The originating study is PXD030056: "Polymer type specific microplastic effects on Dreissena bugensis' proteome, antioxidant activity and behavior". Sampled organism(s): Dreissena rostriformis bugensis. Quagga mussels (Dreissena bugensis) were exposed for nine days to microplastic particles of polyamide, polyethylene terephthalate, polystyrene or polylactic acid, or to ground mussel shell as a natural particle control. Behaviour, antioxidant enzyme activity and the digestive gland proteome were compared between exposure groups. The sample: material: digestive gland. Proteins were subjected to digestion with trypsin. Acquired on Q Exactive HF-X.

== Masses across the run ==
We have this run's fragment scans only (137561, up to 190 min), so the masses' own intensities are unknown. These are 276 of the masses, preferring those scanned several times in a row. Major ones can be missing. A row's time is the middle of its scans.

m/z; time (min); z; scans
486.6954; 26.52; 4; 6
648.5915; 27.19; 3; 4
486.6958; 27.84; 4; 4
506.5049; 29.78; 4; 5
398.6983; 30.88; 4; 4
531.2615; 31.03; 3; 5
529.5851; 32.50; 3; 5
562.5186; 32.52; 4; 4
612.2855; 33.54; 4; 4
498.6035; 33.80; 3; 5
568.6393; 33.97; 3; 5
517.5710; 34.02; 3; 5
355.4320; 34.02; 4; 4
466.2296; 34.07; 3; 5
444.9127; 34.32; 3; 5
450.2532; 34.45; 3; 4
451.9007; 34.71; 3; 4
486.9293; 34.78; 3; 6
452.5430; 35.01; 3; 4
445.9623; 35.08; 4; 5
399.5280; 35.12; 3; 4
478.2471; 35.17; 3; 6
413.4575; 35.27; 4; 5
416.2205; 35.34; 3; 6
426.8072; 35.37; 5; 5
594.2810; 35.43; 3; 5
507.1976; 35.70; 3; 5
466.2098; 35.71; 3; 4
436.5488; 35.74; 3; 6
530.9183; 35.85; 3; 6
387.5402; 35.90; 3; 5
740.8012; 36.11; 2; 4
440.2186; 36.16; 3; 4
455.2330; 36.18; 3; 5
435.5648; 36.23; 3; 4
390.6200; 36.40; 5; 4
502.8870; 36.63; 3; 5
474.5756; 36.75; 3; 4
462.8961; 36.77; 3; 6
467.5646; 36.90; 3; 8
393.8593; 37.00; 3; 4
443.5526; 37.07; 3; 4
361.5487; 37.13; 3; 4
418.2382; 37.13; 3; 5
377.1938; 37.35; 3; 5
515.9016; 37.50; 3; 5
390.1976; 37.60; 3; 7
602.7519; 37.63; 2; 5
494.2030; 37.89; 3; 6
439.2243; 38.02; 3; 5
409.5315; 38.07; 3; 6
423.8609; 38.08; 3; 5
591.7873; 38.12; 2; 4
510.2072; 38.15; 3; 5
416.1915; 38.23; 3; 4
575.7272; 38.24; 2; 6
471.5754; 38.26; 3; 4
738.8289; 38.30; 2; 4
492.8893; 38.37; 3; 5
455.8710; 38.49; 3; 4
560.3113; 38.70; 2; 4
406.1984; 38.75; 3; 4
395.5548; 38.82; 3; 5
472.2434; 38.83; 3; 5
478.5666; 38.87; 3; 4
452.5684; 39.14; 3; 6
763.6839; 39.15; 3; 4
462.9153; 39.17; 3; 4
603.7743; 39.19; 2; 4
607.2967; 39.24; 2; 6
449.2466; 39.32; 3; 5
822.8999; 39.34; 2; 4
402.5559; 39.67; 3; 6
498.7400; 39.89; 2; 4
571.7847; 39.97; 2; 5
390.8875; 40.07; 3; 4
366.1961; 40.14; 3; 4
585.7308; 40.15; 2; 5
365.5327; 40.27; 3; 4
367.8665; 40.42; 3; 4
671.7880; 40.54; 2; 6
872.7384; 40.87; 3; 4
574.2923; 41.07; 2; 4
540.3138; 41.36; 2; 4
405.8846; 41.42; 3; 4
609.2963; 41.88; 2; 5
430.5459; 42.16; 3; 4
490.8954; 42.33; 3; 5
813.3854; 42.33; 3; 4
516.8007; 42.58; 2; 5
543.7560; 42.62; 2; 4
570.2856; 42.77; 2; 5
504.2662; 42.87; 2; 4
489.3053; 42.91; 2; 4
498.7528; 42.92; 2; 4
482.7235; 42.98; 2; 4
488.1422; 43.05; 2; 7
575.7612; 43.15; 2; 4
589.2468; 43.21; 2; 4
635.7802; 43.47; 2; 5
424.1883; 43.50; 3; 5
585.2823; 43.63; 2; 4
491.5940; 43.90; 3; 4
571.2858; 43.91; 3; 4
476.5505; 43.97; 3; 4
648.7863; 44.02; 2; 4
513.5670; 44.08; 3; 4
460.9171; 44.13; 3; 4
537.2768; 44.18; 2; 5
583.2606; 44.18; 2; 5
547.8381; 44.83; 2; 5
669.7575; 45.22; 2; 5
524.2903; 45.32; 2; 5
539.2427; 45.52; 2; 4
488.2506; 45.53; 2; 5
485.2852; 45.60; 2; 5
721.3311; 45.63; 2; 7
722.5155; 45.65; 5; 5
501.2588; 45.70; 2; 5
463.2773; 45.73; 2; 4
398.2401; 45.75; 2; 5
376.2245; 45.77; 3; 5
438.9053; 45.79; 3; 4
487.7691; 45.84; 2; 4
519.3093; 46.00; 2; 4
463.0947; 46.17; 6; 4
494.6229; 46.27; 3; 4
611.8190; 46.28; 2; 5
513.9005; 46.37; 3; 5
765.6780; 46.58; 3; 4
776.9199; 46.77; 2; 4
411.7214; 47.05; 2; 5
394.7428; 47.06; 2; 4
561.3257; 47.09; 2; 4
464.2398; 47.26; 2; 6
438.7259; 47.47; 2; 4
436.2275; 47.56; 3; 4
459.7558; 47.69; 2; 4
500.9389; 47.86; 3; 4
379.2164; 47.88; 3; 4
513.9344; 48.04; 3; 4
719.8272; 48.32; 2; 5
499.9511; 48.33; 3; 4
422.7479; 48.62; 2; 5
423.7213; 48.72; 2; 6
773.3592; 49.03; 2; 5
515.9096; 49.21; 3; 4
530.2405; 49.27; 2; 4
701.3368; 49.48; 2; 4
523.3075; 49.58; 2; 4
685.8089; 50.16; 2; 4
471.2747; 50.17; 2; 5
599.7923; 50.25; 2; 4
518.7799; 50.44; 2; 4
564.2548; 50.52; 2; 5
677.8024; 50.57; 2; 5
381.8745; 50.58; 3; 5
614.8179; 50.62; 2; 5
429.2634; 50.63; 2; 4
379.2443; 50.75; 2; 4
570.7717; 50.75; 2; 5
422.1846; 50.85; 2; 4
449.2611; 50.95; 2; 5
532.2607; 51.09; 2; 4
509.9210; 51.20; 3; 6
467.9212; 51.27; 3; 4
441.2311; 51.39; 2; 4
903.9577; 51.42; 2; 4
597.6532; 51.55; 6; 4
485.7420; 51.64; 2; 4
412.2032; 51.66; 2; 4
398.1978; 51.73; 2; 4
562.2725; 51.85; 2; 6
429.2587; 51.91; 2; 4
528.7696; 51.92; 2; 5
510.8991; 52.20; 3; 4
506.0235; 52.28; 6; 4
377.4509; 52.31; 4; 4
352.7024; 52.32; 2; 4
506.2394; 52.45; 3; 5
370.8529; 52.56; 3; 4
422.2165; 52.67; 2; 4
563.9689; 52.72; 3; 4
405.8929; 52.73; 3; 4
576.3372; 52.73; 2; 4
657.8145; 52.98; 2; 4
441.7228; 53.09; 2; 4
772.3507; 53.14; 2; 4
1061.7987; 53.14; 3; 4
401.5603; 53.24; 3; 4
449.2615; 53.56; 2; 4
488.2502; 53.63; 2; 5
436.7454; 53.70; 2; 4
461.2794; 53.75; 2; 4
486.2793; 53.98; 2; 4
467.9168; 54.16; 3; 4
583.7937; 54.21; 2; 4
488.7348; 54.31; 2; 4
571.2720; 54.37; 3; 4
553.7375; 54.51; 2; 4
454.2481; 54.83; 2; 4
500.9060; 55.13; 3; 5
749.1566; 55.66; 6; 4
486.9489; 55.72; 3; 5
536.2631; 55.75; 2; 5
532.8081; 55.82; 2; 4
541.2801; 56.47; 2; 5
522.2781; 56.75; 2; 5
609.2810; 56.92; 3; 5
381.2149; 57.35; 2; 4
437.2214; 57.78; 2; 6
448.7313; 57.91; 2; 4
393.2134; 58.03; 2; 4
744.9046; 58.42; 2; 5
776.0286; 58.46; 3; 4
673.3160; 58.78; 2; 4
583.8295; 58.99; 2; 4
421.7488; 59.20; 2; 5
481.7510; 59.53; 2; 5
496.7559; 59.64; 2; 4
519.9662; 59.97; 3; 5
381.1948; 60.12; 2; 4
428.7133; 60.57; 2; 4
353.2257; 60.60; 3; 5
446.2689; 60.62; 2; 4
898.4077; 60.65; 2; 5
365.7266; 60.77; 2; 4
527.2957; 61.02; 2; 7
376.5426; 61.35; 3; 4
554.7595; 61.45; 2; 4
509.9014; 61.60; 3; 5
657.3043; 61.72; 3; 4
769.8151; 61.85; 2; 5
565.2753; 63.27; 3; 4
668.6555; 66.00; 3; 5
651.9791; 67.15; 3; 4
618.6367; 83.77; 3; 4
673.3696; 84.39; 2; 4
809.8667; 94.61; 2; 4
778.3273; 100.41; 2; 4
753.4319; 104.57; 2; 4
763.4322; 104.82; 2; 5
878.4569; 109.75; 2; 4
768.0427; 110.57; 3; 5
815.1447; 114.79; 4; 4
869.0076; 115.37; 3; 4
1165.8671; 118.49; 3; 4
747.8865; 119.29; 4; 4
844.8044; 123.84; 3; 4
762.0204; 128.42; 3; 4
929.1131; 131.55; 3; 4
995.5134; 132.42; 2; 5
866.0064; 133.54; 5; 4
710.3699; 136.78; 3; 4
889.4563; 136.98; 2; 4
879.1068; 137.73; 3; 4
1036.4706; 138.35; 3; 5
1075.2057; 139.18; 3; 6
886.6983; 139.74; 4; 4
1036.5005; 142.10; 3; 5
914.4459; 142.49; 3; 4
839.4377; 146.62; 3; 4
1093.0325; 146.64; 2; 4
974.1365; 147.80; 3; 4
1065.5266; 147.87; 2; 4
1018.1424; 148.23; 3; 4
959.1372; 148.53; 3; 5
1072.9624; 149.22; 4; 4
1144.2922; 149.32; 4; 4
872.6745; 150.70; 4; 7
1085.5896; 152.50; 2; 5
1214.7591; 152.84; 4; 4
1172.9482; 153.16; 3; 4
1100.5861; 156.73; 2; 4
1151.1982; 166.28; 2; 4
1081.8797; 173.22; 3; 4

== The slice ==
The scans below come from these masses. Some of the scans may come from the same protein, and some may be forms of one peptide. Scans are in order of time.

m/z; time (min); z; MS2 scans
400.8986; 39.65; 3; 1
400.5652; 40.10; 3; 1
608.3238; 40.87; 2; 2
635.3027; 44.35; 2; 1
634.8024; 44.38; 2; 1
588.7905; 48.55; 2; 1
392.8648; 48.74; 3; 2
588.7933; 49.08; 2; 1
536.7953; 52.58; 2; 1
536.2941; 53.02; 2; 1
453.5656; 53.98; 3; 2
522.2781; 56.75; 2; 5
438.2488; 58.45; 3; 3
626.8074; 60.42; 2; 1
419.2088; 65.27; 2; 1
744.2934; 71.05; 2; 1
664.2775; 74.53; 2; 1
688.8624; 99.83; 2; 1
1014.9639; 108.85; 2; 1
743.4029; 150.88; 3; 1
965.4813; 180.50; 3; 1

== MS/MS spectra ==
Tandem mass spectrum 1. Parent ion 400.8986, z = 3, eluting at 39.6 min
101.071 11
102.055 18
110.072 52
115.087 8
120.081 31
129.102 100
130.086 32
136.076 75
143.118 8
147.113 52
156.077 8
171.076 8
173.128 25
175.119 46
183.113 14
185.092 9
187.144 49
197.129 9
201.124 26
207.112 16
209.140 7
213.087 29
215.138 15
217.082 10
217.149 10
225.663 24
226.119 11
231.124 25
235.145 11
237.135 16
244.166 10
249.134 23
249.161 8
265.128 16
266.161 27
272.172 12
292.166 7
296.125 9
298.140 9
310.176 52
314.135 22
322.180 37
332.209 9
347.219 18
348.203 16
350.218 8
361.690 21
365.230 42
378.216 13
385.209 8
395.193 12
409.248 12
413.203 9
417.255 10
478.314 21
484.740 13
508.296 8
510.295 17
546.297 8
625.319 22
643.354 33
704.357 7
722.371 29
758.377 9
Possible peptides:
1. KHVLPDTVYK isolated at M+1 (0.99)
Source protein: Sulfatase N-terminal domain-containing protein (DPMN_099972, A0A9D4LFW4, Dreissena polymorpha)
Assigned peaks: 129.10 [y1-H2O]; 136.08 [Imm-Y]; 147.11 [y1]; 110.07 [Imm-H]; 310.18 [y2]; 365.23 [b3]; 130.09 [y1-NH3]; 722.37 [y6]; 266.16 [b2]; 249.13 [b2-NH3]; 314.14 [internal PDT]; 625.32 [y5]; 478.31 [b4]; 361.69 [y6^2]; 347.22 [b3-H2O]; 510.30 [y4]; 348.20 [b3-NH3]; 409.25 [y3]; 296.13 [internal PDT-H2O]; 413.20 [internal PDTV]; 350.22 [internal HVL]; 292.17 [y2-H2O]; 704.36 [y6-H2O]

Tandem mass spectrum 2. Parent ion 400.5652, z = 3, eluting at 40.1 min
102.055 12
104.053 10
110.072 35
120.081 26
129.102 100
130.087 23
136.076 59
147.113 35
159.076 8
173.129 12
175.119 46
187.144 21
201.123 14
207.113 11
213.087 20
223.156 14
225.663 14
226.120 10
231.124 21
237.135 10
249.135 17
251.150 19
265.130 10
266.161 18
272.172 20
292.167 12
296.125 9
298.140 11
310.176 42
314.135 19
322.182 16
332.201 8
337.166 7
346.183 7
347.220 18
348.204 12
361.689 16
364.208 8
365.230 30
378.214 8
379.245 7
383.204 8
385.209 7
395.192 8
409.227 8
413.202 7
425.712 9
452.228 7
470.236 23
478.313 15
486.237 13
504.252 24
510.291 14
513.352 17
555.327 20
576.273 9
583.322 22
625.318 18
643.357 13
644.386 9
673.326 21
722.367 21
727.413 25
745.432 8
Possible peptides:
1. KHVLPDTVYK (0.99)
Source protein: Sulfatase N-terminal domain-containing protein (DPMN_099972, A0A9D4LFW4, Dreissena polymorpha)
Assigned peaks: 129.10 [y1-H2O]; 136.08 [Imm-Y]; 310.18 [y2]; 147.11 [y1]; 110.07 [Imm-H]; 365.23 [b3]; 130.09 [y1-NH3]; 722.37 [y6]; 314.14 [internal PDT]; 266.16 [b2]; 347.22 [b3-H2O]; 625.32 [y5]; 249.14 [b2-NH3]; 361.69 [y6^2]; 478.31 [b4]; 510.29 [y4]; 292.17 [y2-H2O]; 348.20 [b3-NH3]; 296.13 [internal PDT-H2O]; 409.23 [y7-H2O^2]; 413.20 [internal PDTV]

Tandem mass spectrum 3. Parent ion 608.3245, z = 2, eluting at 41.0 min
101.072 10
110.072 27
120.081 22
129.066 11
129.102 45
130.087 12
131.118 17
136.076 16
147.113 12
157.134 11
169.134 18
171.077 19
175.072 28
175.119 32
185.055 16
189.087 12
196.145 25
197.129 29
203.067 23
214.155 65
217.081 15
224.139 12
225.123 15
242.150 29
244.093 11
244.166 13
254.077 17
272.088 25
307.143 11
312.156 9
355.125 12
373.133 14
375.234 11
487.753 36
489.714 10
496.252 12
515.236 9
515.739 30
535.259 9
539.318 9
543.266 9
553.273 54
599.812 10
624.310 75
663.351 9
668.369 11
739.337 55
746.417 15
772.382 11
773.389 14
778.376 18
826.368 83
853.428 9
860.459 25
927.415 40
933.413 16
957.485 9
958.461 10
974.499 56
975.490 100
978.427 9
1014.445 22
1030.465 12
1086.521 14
Possible peptides:
1. QIPVDKVEC[+57.0215]K (0.99)
Source protein: Eukaryotic translation initiation factor 3 subunit B (DPMN_035275, A0A9D4M701, Dreissena polymorpha)
Assigned peaks: 214.16 [a2]; 974.50 [y8]; 129.10 [y1-H2O]; 487.75 [y8^2]; 242.15 [b2]; 778.38 [y6]; 225.12 [b2-NH3]; 147.11 [y1]; 130.09 [y1-NH3]; 224.14 [b2-H2O]; 307.14 [y2]; 599.81 [parent-NH3^2]; 101.07 [a1]; 663.35 [y5]; 539.32 [internal PVDKV]; 535.26 [y4]; 312.16 [internal PVD]
Likely interfering peptide: DSSTSDAGSFSR/2 at m/z 608.76, with 175.12 [y1]; 203.07 [b2]; 496.25 [y4]; 553.27 [y5]; 624.31 [y6]; 739.34 [y7]; 826.37 [y8]; 927.42 [y9]; 1014.45 [y10]

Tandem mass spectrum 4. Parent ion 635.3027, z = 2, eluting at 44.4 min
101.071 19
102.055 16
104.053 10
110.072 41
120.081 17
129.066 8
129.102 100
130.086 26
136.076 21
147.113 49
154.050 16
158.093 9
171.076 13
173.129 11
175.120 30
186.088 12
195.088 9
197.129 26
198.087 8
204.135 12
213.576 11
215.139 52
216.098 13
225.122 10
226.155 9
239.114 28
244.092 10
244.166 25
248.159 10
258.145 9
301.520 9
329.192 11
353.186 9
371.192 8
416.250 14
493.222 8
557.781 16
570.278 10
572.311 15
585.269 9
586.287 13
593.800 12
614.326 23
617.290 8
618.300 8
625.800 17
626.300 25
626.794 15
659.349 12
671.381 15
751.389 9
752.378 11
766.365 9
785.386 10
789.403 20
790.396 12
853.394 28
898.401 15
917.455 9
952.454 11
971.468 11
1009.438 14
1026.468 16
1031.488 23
Possible peptides:
1. QSTVSTEM[+15.9949]LEK isolated at M+1 (0.90)
Source protein: Eukaryotic translation initiation factor 3 subunit B (DPMN_035275, A0A9D4M701, Dreissena polymorpha)
Assigned peaks: 129.10 [y1-H2O]; 147.11 [y1]; 853.39 [y7]; 130.09 [y1-NH3]; 626.30 [parent-NH3^2]; 789.40 [y7-CH4SO]; 101.07 [a1]; 625.80 [parent-H2O^2]; 102.06 [Imm-E]; 216.10 [b2]; 586.29 [b6-H2O]; 952.45 [y8]; 104.05 [Imm-M]; 258.15 [y2-H2O]; 766.37 [y6]; 198.09 [b2-H2O]

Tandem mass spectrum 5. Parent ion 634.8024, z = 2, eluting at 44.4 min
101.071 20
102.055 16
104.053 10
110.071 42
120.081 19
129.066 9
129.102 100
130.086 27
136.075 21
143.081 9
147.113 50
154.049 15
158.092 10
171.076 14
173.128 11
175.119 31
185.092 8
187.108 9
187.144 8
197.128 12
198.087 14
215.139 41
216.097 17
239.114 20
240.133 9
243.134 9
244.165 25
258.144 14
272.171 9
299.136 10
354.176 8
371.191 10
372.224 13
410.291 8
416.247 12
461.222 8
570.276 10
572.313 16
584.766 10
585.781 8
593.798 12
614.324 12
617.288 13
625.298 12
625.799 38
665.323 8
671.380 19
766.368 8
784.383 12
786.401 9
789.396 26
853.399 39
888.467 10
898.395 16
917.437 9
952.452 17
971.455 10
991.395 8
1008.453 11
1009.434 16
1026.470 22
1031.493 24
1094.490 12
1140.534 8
Possible peptides:
1. QSTVSTEM[+15.9949]LEK (0.99)
Source protein: Eukaryotic translation initiation factor 3 subunit B (DPMN_035275, A0A9D4M701, Dreissena polymorpha)
Assigned peaks: 129.10 [y1-H2O]; 147.11 [y1]; 853.40 [y7]; 625.80 [parent-H2O^2]; 130.09 [y1-NH3]; 789.40 [y7-CH4SO]; 101.07 [a1]; 952.45 [y8]; 216.10 [b2]; 102.06 [Imm-E]; 258.14 [y2-H2O]; 198.09 [b2-H2O]; 104.05 [Imm-M]; 888.47 [y8-CH4SO]; 299.14 [b3-H2O]; 766.37 [y6]; 1140.53 [y10]; 665.32 [y5]

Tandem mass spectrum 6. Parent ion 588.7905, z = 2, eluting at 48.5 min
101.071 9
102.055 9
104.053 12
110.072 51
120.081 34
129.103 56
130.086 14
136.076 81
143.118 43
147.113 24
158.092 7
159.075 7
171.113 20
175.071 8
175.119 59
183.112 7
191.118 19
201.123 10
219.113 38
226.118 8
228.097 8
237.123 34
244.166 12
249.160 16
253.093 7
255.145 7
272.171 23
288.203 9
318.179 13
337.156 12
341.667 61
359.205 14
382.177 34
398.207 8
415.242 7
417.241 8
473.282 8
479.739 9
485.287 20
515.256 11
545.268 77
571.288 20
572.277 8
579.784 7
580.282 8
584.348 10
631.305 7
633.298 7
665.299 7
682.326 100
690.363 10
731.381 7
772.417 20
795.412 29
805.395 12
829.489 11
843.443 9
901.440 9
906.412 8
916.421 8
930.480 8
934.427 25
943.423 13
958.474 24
Possible peptides:
1. FAYIHGESPR (0.99)
Source protein: Eukaryotic translation initiation factor 3 subunit B (DPMN_035275, A0A9D4M701, Dreissena polymorpha)
Assigned peaks: 682.33 [y6]; 136.08 [Imm-Y]; 545.27 [y5]; 341.67 [y6^2]; 175.12 [y1]; 110.07 [Imm-H]; 219.11 [b2]; 382.18 [b3]; 120.08 [Imm-F]; 795.41 [y7]; 958.47 [y8]; 272.17 [y2]; 191.12 [a2]; 359.21 [y3]; 515.26 [y9^2]; 479.74 [y8^2]; 102.06 [Imm-E]; 398.21 [y7^2]; 580.28 [parent-NH3^2]; 665.30 [y6-NH3]; 158.09 [y1-NH3]; 579.78 [parent-H2O^2]; 255.15 [y2-NH3]

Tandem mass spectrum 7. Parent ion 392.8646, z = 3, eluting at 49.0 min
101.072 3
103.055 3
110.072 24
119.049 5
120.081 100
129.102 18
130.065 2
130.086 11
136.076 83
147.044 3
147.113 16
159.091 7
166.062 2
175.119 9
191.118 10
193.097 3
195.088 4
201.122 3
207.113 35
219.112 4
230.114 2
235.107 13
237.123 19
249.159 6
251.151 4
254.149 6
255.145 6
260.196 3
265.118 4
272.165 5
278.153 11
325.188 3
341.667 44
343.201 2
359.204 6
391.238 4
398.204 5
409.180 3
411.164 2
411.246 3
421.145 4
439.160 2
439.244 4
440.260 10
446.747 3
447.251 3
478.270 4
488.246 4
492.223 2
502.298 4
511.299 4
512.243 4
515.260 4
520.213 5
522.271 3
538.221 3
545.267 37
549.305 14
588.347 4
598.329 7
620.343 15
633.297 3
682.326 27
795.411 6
The same neutral mass as scan 6, at another charge and at about the same time. Shared peaks include scan 6's b2, y1, y3, y5, y6, y6^2, y7 and y9^2.
Possible peptides:
1. FAYIHGESPR (0.99)
Source protein: Eukaryotic translation initiation factor 3 subunit B (DPMN_035275, A0A9D4M701, Dreissena polymorpha)
Assigned peaks: 120.08 [Imm-F]; 136.08 [Imm-Y]; 341.67 [y6^2]; 545.27 [y5]; 207.11 [internal AY-CO]; 682.33 [y6]; 110.07 [Imm-H]; 235.11 [internal AY]; 191.12 [a2]; 175.12 [y1]; 255.15 [y2-NH3]; 359.20 [y3]; 795.41 [y7]; 488.25 [y4]; 195.09 [internal HG]; 251.15 [internal IH]; 219.11 [b2]; 515.26 [y9^2]; 411.16 [internal HGES]

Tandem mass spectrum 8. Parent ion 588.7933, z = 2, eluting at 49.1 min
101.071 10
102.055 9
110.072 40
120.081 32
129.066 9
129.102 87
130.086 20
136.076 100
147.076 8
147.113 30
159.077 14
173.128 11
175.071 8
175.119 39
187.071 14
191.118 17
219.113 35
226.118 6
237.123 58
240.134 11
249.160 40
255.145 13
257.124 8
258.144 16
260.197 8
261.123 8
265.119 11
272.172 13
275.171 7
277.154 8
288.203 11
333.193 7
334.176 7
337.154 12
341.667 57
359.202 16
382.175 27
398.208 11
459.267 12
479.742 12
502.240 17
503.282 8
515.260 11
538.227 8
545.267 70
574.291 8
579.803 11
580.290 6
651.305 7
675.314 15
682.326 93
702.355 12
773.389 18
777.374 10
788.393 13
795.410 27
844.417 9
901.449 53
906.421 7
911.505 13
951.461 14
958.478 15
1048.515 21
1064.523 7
The same neutral mass as scan 7, in a different charge state and at about the same time. Shared peaks include scan 7's b2, y1, y3, y5, y6, y6^2, y7 and y9^2.
Possible peptides:
1. FAYIHGESPR (0.99)
Source protein: Eukaryotic translation initiation factor 3 subunit B (DPMN_035275, A0A9D4M701, Dreissena polymorpha)
Assigned peaks: 136.08 [Imm-Y]; 682.33 [y6]; 545.27 [y5]; 341.67 [y6^2]; 249.16 [internal YI-CO]; 110.07 [Imm-H]; 175.12 [y1]; 219.11 [b2]; 120.08 [Imm-F]; 795.41 [y7]; 382.18 [b3]; 191.12 [a2]; 359.20 [y3]; 958.48 [y8]; 187.07 [internal GE]; 159.08 [internal GE-CO]; 255.15 [y2-NH3]; 272.17 [y2]; 479.74 [y8^2]; 515.26 [y9^2]; 398.21 [y7^2]; 102.06 [Imm-E]; 277.15 [internal YI]

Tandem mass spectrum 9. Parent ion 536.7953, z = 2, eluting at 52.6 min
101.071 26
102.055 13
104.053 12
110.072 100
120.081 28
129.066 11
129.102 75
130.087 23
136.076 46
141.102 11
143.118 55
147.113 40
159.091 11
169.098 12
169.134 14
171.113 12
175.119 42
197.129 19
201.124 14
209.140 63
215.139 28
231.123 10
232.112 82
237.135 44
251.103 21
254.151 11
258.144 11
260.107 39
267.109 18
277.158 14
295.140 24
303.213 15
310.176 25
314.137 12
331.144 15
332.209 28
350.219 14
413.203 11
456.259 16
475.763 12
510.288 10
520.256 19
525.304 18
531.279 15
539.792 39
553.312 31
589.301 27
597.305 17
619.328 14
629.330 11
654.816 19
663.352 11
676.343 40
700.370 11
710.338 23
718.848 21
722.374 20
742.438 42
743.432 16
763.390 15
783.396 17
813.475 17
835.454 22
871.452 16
Possible peptides:
1. HVLPDTVYK isolated at M+1 (0.99)
Source protein: Sulfatase N-terminal domain-containing protein (DPMN_099972, A0A9D4LFW4, Dreissena polymorpha)
Assigned peaks: 110.07 [Imm-H]; 129.10 [y1-H2O]; 209.14 [a2]; 136.08 [Imm-Y]; 237.14 [b2]; 147.11 [y1]; 332.21 [b3-H2O]; 310.18 [y2]; 130.09 [y1-NH3]; 835.45 [y7]; 722.37 [y6]; 350.22 [b3]; 314.14 [internal PDT]; 413.20 [internal PDTV]; 663.35 [b6]; 510.29 [y4]

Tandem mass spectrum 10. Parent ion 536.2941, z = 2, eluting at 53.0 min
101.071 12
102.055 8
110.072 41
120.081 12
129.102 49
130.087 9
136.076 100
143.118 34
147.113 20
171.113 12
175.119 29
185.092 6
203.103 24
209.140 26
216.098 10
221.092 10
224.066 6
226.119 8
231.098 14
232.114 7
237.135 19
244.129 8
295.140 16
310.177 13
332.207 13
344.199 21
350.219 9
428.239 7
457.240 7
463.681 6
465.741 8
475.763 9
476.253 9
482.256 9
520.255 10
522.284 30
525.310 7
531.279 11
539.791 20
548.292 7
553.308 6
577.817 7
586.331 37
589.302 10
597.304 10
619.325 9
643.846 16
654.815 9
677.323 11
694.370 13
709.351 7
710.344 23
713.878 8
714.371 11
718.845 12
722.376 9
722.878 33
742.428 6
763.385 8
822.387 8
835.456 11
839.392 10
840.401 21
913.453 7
Relative to scan 2, the neutral mass is about 128.10 Da lighter. Recurring here: scan 2's y1, y2 and y6. Shifted by that mass: that scan's b3 to 237.14 (b2 here), b4 to 350.22 (b3 here).
Possible peptides:
1. HVLPDTVYK (0.98)
Source protein: Sulfatase N-terminal domain-containing protein (DPMN_099972, A0A9D4LFW4, Dreissena polymorpha)
Assigned peaks: 136.08 [Imm-Y]; 129.10 [y1-H2O]; 110.07 [Imm-H]; 209.14 [a2]; 147.11 [y1]; 237.14 [b2]; 332.21 [b3-H2O]; 310.18 [y2]; 835.46 [y7]; 130.09 [y1-NH3]; 722.38 [y6]; 350.22 [b3]

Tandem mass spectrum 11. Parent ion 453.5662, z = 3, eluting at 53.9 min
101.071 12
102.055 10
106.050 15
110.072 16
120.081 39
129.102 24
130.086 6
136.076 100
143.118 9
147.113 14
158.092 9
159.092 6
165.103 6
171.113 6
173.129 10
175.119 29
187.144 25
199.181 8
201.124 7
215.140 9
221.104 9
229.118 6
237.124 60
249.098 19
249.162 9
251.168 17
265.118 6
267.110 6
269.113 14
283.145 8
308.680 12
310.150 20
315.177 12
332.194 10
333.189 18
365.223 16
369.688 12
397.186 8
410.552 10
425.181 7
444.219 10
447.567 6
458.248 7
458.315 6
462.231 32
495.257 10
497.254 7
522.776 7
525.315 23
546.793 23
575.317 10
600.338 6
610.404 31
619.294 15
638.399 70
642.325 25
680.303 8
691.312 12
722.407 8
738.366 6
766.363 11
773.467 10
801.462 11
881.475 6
Possible peptides:
1. EHVRDFLEASR (0.99)
Source protein: Sulfatase N-terminal domain-containing protein (DPMN_099972, A0A9D4LFW4, Dreissena polymorpha)
Assigned peaks: 120.08 [Imm-F]; 462.23 [y4]; 175.12 [y1]; 546.79 [y9^2]; 310.15 [b5-H2O^2]; 249.10 [b2-H2O]; 333.19 [y3]; 110.07 [Imm-H]; 619.29 [b5-H2O]; 315.18 [y3-H2O]; 766.36 [b6-H2O]; 102.06 [a1]; 410.55 [y10^3]; 444.22 [y4-H2O]; 575.32 [y5]; 158.09 [y1-NH3]; 267.11 [b2]; 447.57 [parent-H2O^3]

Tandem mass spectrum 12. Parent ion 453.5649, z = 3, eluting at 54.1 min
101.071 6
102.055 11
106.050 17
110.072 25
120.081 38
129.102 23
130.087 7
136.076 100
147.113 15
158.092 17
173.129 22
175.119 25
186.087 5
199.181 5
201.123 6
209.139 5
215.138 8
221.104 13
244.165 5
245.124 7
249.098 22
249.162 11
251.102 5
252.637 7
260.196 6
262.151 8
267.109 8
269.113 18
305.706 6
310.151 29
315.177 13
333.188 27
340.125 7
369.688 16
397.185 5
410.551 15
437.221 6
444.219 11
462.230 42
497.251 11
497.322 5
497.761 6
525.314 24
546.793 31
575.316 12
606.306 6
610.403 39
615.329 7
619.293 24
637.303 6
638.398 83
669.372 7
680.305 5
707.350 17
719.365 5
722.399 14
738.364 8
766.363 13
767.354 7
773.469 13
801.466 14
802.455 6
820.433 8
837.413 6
Same precursor as scan 11 and at about the same time. The peaks in common include scan 11's b2, y1, y3, y4, y5, y9^2 and y10^3.
Possible peptides:
1. EHVRDFLEASR (0.99)
Source protein: Sulfatase N-terminal domain-containing protein (DPMN_099972, A0A9D4LFW4, Dreissena polymorpha)
Assigned peaks: 462.23 [y4]; 120.08 [Imm-F]; 546.79 [y9^2]; 310.15 [b5-H2O^2]; 333.19 [y3]; 110.07 [Imm-H]; 175.12 [y1]; 619.29 [b5-H2O]; 249.10 [b2-H2O]; 158.09 [y1-NH3]; 410.55 [y10^3]; 766.36 [b6-H2O]; 315.18 [y3-H2O]; 575.32 [y5]; 102.06 [a1]; 444.22 [y4-H2O]; 267.11 [b2]; 262.15 [y2]; 615.33 [y10^2]; 767.35 [b6-NH3]; 252.64 [b4-H2O^2]; 245.12 [y2-NH3]; 837.41 [y7]; 637.30 [b5]

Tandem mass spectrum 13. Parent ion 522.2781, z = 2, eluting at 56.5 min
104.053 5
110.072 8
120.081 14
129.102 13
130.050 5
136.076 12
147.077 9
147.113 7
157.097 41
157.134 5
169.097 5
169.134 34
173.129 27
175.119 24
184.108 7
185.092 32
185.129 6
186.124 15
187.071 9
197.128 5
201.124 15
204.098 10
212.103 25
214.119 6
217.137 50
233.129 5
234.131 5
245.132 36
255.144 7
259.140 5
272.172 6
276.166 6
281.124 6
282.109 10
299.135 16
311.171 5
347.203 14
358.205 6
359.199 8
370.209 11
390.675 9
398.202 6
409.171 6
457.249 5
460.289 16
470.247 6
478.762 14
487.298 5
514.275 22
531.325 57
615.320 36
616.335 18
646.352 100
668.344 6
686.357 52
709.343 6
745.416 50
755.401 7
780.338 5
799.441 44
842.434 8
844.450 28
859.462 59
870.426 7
Possible peptides:
1. SPNVDALATR (0.99)
Source protein: Sulfatase N-terminal domain-containing protein (DPMN_099972, A0A9D4LFW4, Dreissena polymorpha)
Assigned peaks: 646.35 [y6]; 859.46 [y8]; 531.33 [y5]; 745.42 [y7]; 157.10 [a2]; 185.09 [b2]; 212.10 [internal PN]; 175.12 [y1]; 460.29 [y4]; 299.14 [b3]; 186.12 [internal NV-CO]; 478.76 [y9^2]; 347.20 [y3]; 370.21 [a4]; 282.11 [b3-NH3]; 187.07 [internal DA]; 842.43 [y8-NH3]; 184.11 [internal PN-CO]; 214.12 [internal NV]; 281.12 [b3-H2O]; 185.13 [internal AL]; 398.20 [b4]; 276.17 [y2]; 470.25 [y9-NH3^2]; 259.14 [y2-NH3]; 311.17 [internal PNV]; 157.13 [internal AL-CO]

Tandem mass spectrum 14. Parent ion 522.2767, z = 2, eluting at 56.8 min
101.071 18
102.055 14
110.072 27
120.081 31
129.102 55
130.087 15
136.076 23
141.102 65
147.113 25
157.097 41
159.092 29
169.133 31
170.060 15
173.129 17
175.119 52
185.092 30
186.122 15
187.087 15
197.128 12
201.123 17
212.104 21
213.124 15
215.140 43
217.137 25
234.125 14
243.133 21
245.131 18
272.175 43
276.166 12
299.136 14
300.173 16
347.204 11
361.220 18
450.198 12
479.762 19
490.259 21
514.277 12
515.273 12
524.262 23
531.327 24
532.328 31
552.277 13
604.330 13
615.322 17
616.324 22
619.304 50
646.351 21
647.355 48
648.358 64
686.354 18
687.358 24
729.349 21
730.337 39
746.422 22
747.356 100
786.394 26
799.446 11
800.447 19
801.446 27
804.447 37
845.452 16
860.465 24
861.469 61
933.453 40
The same precursor as scan 13 and at about the same time. Recurring here: that scan's b2, b3, y1, y2, y3, y5 and y6.
Possible peptides:
1. SPNVDALATR (0.90)
Source protein: Sulfatase N-terminal domain-containing protein (DPMN_099972, A0A9D4LFW4, Dreissena polymorpha)
Assigned peaks: 175.12 [y1]; 157.10 [a2]; 185.09 [b2]; 531.33 [y5]; 646.35 [y6]; 299.14 [b3]; 276.17 [y2]; 347.20 [y3]

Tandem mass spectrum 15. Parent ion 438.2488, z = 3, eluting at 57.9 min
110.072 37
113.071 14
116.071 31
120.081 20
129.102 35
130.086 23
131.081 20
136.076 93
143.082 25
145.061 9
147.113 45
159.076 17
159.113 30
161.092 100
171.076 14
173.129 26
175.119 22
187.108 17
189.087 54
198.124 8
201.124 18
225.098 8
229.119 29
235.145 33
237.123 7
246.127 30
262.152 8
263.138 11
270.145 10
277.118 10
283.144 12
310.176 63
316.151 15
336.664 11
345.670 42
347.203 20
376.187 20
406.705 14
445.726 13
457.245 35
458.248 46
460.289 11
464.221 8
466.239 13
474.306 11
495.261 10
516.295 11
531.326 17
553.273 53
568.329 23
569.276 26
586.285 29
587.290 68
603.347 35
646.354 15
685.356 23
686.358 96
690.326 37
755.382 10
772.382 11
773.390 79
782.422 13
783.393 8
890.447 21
Relative to scan 13, the neutral mass is about 269.18 Da heavier. Shared peaks include scan 13's y1, y3, y4, y5 and y6. Moved by the same mass: scan 13's b3 to 568.33 (b5 here).
Possible peptides:
1. IRSPNVDALATR (0.90)
Source protein: Sulfatase N-terminal domain-containing protein (DPMN_099972, A0A9D4LFW4, Dreissena polymorpha)
Assigned peaks: 568.33 [b5]; 175.12 [y1]; 347.20 [y3]; 531.33 [y5]; 646.35 [y6]; 782.42 [b7]; 460.29 [y4]

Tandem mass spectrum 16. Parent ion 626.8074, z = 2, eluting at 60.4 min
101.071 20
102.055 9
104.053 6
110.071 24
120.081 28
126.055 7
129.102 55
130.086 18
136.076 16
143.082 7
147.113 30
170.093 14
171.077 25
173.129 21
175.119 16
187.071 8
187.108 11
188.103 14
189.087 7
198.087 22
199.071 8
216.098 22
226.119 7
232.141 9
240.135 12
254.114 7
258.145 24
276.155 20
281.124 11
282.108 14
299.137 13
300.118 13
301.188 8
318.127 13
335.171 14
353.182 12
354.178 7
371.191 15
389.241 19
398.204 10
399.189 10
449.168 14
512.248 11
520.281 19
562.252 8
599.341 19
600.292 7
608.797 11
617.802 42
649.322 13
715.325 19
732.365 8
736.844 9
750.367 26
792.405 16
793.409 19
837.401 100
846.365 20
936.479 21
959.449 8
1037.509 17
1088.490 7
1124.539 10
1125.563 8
Against scan 5, this peptide measures about 15.99 Da lighter. Shared peaks include that scan's b2 and y1. Moved by the same mass: scan 5's y5 to 649.32, y6 to 750.37, y7 to 837.40, y8 to 936.48, y10 to 1124.54.
Possible peptides:
1. QSTVSTEMLEK (0.99)
Source protein: Eukaryotic translation initiation factor 3 subunit B (DPMN_035275, A0A9D4M701, Dreissena polymorpha)
Assigned peaks: 837.40 [y7]; 129.10 [y1-H2O]; 617.80 [parent-H2O^2]; 147.11 [y1]; 750.37 [y6]; 171.08 [internal ST-H2O]; 258.15 [y2-H2O]; 198.09 [b2-H2O]; 216.10 [b2]; 936.48 [y8]; 276.16 [y2]; 101.07 [a1]; 846.37 [b8-H2O]; 520.28 [y4]; 715.33 [b7-H2O]; 389.24 [y3]; 130.09 [y1-NH3]; 1037.51 [y9]; 449.17 [internal STEM]; 188.10 [a2]; 299.14 [b3-H2O]; 300.12 [b3-NH3]; 318.13 [internal STE]; 649.32 [y5]; 187.11 [internal VS]; 398.20 [b4-H2O]; 399.19 [b4-NH3]; 1124.54 [y10]; 102.06 [Imm-E]; 732.37 [y6-H2O]; 199.07 [b2-NH3]; 959.45 [b9-H2O]; 1088.49 [b10-H2O]; 189.09 [internal ST]; 104.05 [Imm-M]

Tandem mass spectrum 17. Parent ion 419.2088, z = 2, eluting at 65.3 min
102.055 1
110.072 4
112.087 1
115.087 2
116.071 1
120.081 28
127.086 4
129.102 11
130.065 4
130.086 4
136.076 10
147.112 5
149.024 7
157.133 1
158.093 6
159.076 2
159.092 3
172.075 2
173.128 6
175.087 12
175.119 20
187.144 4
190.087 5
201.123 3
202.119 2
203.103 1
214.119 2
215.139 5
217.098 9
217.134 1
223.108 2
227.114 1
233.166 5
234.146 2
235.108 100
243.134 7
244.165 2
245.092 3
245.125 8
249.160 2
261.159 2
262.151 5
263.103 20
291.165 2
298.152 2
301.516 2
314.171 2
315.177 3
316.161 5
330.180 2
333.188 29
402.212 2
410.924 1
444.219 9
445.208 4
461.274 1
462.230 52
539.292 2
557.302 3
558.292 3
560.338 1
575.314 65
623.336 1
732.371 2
Compared with scan 12, this peptide measures about 521.27 Da lighter. Recurring here: that scan's y1, y2, y3, y4 and y5.
Possible peptides:
1. DFLEASR (0.90)
Source protein: Sulfatase N-terminal domain-containing protein (DPMN_099972, A0A9D4LFW4, Dreissena polymorpha)
Assigned peaks: 235.11 [a2]; 575.31 [y5]; 462.23 [y4]; 333.19 [y3]; 120.08 [Imm-F]; 175.12 [y1]; 263.10 [b2]; 444.22 [y4-H2O]; 245.13 [y2-NH3]; 243.13 [internal LE]; 158.09 [y1-NH3]; 215.14 [internal LE-CO]; 316.16 [y3-NH3]; 233.17 [internal FL-CO]; 262.15 [y2]; 445.21 [y4-NH3]; 245.09 [b2-H2O]; 557.30 [y5-H2O]; 558.29 [y5-NH3]; 315.18 [y3-H2O]; 223.11 [y4-NH3^2]; 314.17 [internal LEA]; 261.16 [internal FL]; 159.08 [internal AS]; 102.06 [Imm-E]; 112.09 [Imm-R-NH3]

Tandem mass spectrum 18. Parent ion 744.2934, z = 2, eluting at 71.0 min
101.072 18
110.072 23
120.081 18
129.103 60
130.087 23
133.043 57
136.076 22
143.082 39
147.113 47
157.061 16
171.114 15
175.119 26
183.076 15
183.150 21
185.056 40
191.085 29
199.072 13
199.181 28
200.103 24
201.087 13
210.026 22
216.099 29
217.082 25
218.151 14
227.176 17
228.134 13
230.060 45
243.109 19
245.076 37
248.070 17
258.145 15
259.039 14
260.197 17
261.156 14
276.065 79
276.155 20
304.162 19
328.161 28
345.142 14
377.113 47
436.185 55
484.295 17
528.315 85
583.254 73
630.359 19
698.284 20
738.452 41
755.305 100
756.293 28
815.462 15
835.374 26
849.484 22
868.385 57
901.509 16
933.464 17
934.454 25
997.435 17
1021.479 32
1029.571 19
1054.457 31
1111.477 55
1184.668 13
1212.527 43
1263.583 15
Possible peptides:
1. C[+57.0215]DTGGELGDFC[+57.0215]EK (0.99)
Source protein: Sulfatase N-terminal domain-containing protein (DPMN_099972, A0A9D4LFW4, Dreissena polymorpha)
Assigned peaks: 755.31 [y6]; 276.07 [b2]; 583.25 [y4]; 129.10 [y1-H2O]; 868.39 [y7]; 133.04 [a1]; 1111.48 [y10]; 436.19 [y3]; 147.11 [y1]; 377.11 [b3]; 1212.53 [y11]; 1054.46 [y9]; 216.10 [internal TGG]; 217.08 [internal DT]; 130.09 [y1-NH3]; 698.28 [y5]; 276.16 [y2]; 120.08 [Imm-F]; 997.44 [y8]; 248.07 [a2]; 258.15 [y2-H2O]; 171.11 [internal LG]; 345.14 [internal TGGE]; 199.07 [internal DT-H2O]

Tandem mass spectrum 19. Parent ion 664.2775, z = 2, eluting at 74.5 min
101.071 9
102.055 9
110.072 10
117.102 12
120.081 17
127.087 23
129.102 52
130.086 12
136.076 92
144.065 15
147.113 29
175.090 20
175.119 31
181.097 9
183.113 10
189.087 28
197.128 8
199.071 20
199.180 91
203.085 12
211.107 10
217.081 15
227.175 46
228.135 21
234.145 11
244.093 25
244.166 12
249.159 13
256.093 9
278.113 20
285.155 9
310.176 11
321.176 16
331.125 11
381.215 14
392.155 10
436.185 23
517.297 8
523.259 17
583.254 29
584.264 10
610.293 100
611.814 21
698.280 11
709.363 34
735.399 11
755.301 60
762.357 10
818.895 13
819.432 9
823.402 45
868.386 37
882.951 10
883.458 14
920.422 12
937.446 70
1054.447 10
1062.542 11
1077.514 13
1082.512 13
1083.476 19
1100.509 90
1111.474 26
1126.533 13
Compared with scan 18, the neutral mass is about 160.03 Da lighter. Shared peaks include that scan's y1, y3, y4, y5, y6, y7, y9 and y10. Shifted by that mass: that scan's b3 to 217.08 (b2 here).
Possible peptides:
1. DTGGELGDFC[+57.0215]EK (0.99)
Source protein: Sulfatase N-terminal domain-containing protein (DPMN_099972, A0A9D4LFW4, Dreissena polymorpha)
Assigned peaks: 755.30 [y6]; 129.10 [y1-H2O]; 868.39 [y7]; 147.11 [y1]; 583.25 [y4]; 189.09 [a2]; 1111.47 [y10]; 244.09 [internal GGE]; 436.19 [y3]; 199.07 [b2-H2O]; 120.08 [Imm-F]; 217.08 [b2]; 130.09 [y1-NH3]; 698.28 [y5]; 331.13 [b4]; 1054.45 [y9]; 256.09 [b3-H2O]; 102.06 [Imm-E]

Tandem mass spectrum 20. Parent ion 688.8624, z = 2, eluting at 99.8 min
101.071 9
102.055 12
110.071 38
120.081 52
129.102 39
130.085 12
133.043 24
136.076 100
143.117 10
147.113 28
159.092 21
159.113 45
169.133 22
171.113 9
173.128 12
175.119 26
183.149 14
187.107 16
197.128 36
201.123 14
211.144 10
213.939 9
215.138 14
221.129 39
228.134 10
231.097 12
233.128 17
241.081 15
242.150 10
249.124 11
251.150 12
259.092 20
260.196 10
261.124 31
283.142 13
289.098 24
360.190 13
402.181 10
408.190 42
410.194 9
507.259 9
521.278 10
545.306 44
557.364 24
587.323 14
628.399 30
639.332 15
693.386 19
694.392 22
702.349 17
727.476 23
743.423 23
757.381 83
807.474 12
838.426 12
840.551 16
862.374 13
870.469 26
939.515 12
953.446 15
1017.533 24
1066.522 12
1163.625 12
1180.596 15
Possible peptides:
1. VPYFLPDTPATR (0.99)
Source protein: Sulfatase N-terminal domain-containing protein (DPMN_099972, A0A9D4LFW4, Dreissena polymorpha)
Assigned peaks: 136.08 [Imm-Y]; 757.38 [y7]; 120.08 [Imm-F]; 545.31 [y5]; 408.19 [internal PYF]; 197.13 [b2]; 870.47 [y8]; 175.12 [y1]; 1017.53 [y9]; 169.13 [a2]; 1180.60 [y10]; 639.33 [y11^2]; 360.19 [b3]; 521.28 [internal PYFL]; 507.26 [b4]

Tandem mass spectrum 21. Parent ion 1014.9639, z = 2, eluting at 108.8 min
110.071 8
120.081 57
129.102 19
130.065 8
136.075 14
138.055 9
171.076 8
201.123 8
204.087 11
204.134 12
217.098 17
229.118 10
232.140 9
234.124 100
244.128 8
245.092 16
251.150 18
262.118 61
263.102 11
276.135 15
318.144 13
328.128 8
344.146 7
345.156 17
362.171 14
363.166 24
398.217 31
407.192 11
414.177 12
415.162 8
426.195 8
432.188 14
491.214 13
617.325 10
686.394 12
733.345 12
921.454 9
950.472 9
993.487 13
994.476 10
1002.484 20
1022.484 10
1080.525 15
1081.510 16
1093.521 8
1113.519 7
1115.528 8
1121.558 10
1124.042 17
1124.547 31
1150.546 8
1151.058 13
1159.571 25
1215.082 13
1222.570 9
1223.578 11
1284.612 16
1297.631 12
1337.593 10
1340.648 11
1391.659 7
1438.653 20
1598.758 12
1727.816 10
Possible peptides:
1. FDVEVTDEEYDINQVGR isolated at M+1 (0.99)
Source protein: Sulfatase N-terminal domain-containing protein (DPMN_099972, A0A9D4LFW4, Dreissena polymorpha)
Assigned peaks: 120.08 [Imm-F]; 1438.65 [y12]; 245.09 [b2-H2O]; 362.17 [b3]; 136.08 [Imm-Y]; 491.21 [b4]; 686.39 [y6]; 1223.58 [y10 iso1]; 263.10 [b2]; 1337.59 [y11]; 232.14 [y2]; 1222.57 [y10]; 1093.52 [y9]

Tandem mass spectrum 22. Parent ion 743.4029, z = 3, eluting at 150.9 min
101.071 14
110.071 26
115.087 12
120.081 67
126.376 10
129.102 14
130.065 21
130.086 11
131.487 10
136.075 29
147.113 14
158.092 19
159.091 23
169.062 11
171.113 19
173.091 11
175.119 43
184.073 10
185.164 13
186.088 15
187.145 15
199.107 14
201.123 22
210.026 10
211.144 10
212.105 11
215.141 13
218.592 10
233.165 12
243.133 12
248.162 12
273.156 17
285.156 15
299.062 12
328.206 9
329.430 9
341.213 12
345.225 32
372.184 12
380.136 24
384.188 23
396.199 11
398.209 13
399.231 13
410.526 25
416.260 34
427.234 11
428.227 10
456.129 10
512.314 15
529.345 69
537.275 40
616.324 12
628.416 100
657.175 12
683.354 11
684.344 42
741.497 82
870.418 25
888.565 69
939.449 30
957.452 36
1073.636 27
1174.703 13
Possible peptides:
1. TANHLFWSPTGQFIVLAGLR (0.99)
Source protein: Eukaryotic translation initiation factor 3 subunit B (DPMN_035275, A0A9D4M701, Dreissena polymorpha)
Assigned peaks: 628.42 [y6]; 741.50 [y7]; 529.35 [y5]; 888.57 [y8]; 120.08 [Imm-F]; 175.12 [y1]; 684.34 [b6]; 537.28 [b5]; 957.45 [b8]; 416.26 [y4]; 345.23 [y3]; 939.45 [b8-H2O]; 1073.64 [y10]; 110.07 [Imm-H]; 870.42 [b7]; 384.19 [internal PTGQ]; 159.09 [Imm-W]; 158.09 [y1-NH3]; 171.11 [internal GL]; 186.09 [internal AN]; 512.31 [y5-NH3]; 101.07 [Imm-Q]; 199.11 [internal PT]; 1174.70 [y11]; 399.23 [y4-NH3]; 173.09 [b2]

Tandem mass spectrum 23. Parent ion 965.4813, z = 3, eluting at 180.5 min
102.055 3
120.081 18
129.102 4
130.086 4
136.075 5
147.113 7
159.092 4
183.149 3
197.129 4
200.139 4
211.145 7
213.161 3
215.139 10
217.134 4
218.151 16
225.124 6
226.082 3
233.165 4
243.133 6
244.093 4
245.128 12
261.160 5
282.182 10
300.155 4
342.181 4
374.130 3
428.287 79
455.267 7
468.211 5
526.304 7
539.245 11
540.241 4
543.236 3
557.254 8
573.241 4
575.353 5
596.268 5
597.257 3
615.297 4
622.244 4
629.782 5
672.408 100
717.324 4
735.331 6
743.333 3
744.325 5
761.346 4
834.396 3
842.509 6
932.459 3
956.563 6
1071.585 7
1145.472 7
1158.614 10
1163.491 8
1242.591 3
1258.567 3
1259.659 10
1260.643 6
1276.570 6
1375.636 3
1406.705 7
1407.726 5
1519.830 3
Possible peptides:
1. ELENAGFADDTLVLFTSDNGIPFPLAK (0.99)
Source protein: a variant or close relative of Sulfatase N-terminal domain-containing protein (DPMN_099972, A0A9D4LFW4, Dreissena polymorpha)
Assigned peaks: 672.41 [y6]; 428.29 [y4]; 120.08 [Imm-F]; 218.15 [y2]; 245.13 [internal PF]; 539.25 [b5-H2O]; 1158.61 [y11]; 282.18 [internal PLA]; 215.14 [a2]; 1259.66 [y12]; 1163.49 [b11]; 557.25 [b5]; 1071.59 [y10]; 526.30 [internal PFPLA]; 455.27 [internal IPFP]; 211.15 [internal IP]; 1145.47 [b11-H2O]; 147.11 [y1]; 956.56 [y9]; 243.13 [b2]; 842.51 [y8]; 1276.57 [b12]; 225.12 [b2-H2O]; 468.21 [b4-H2O]; 744.33 [b7-NH3]; 575.35 [y5]; 596.27 [b6-H2O]; 261.16 [internal LF]; 129.10 [y1-H2O]; 217.13 [internal PF-CO]; 200.14 [y2-H2O]; 233.17 [internal LF-CO]; 342.18 [internal PFP]; 244.09 [internal EN]; 130.09 [y1-NH3]; 761.35 [b7]; 1258.57 [b12-H2O]; 1519.83 [y14]; 183.15 [internal IP-CO]; 1375.64 [b13]; 213.16 [internal LV]; 226.08 [internal EN-H2O]; 597.26 [b6-NH3]; 102.06 [a1]; 374.13 [internal SDNG]; 743.33 [b7-H2O]

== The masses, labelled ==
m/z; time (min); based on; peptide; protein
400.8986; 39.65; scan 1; KHVLPDTVYK isolated at M+1; Sulfatase N-terminal domain-containing protein (A0A9D4LFW4)
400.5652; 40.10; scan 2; KHVLPDTVYK; Sulfatase N-terminal domain-containing protein (A0A9D4LFW4)
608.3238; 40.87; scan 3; QIPVDKVEC[+57.0215]K; Eukaryotic translation initiation factor 3 subunit B (A0A9D4M701)
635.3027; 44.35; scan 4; QSTVSTEM[+15.9949]LEK isolated at M+1; Eukaryotic translation initiation factor 3 subunit B (A0A9D4M701)
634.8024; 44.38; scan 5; QSTVSTEM[+15.9949]LEK; Eukaryotic translation initiation factor 3 subunit B (A0A9D4M701)
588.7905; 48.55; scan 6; FAYIHGESPR; Eukaryotic translation initiation factor 3 subunit B (A0A9D4M701)
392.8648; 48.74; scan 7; FAYIHGESPR; Eukaryotic translation initiation factor 3 subunit B (A0A9D4M701)
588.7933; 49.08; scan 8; FAYIHGESPR; Eukaryotic translation initiation factor 3 subunit B (A0A9D4M701)
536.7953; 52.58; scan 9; HVLPDTVYK isolated at M+1; Sulfatase N-terminal domain-containing protein (A0A9D4LFW4)
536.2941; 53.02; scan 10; HVLPDTVYK; Sulfatase N-terminal domain-containing protein (A0A9D4LFW4)
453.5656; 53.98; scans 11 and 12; EHVRDFLEASR; Sulfatase N-terminal domain-containing protein (A0A9D4LFW4)
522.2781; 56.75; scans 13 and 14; SPNVDALATR; Sulfatase N-terminal domain-containing protein (A0A9D4LFW4)
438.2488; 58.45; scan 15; IRSPNVDALATR; Sulfatase N-terminal domain-containing protein (A0A9D4LFW4)
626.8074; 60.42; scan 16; QSTVSTEMLEK; Eukaryotic translation initiation factor 3 subunit B (A0A9D4M701)
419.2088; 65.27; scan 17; DFLEASR; Sulfatase N-terminal domain-containing protein (A0A9D4LFW4)
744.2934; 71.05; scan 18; C[+57.0215]DTGGELGDFC[+57.0215]EK; Sulfatase N-terminal domain-containing protein (A0A9D4LFW4)
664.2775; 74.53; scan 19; DTGGELGDFC[+57.0215]EK; Sulfatase N-terminal domain-containing protein (A0A9D4LFW4)
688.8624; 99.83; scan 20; VPYFLPDTPATR; Sulfatase N-terminal domain-containing protein (A0A9D4LFW4)
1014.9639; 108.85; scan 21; FDVEVTDEEYDINQVGR isolated at M+1; Sulfatase N-terminal domain-containing protein (A0A9D4LFW4)
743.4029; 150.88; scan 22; TANHLFWSPTGQFIVLAGLR; Eukaryotic translation initiation factor 3 subunit B (A0A9D4M701)
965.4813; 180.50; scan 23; ELENAGFADDTLVLFTSDNGIPFPLAK; a variant or close relative of Sulfatase N-terminal domain-containing protein (A0A9D4LFW4)

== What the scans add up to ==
- Scans 1, 2, 9, 10, 11, 12, 13, 14, 15, 17, 18, 19, 20, 21 and 23: 11 peptides of Sulfatase N-terminal domain-containing protein (DPMN_099972, A0A9D4LFW4, Dreissena polymorpha) or of its close relatives.
- Scans 3, 4, 5, 6, 7, 8, 16 and 22: 4 peptides of Eukaryotic translation initiation factor 3 subunit B (DPMN_035275, A0A9D4M701, Dreissena polymorpha). These scans cover residues 452-461, 476-485, 509-528 and 638-648 of its 713 residues.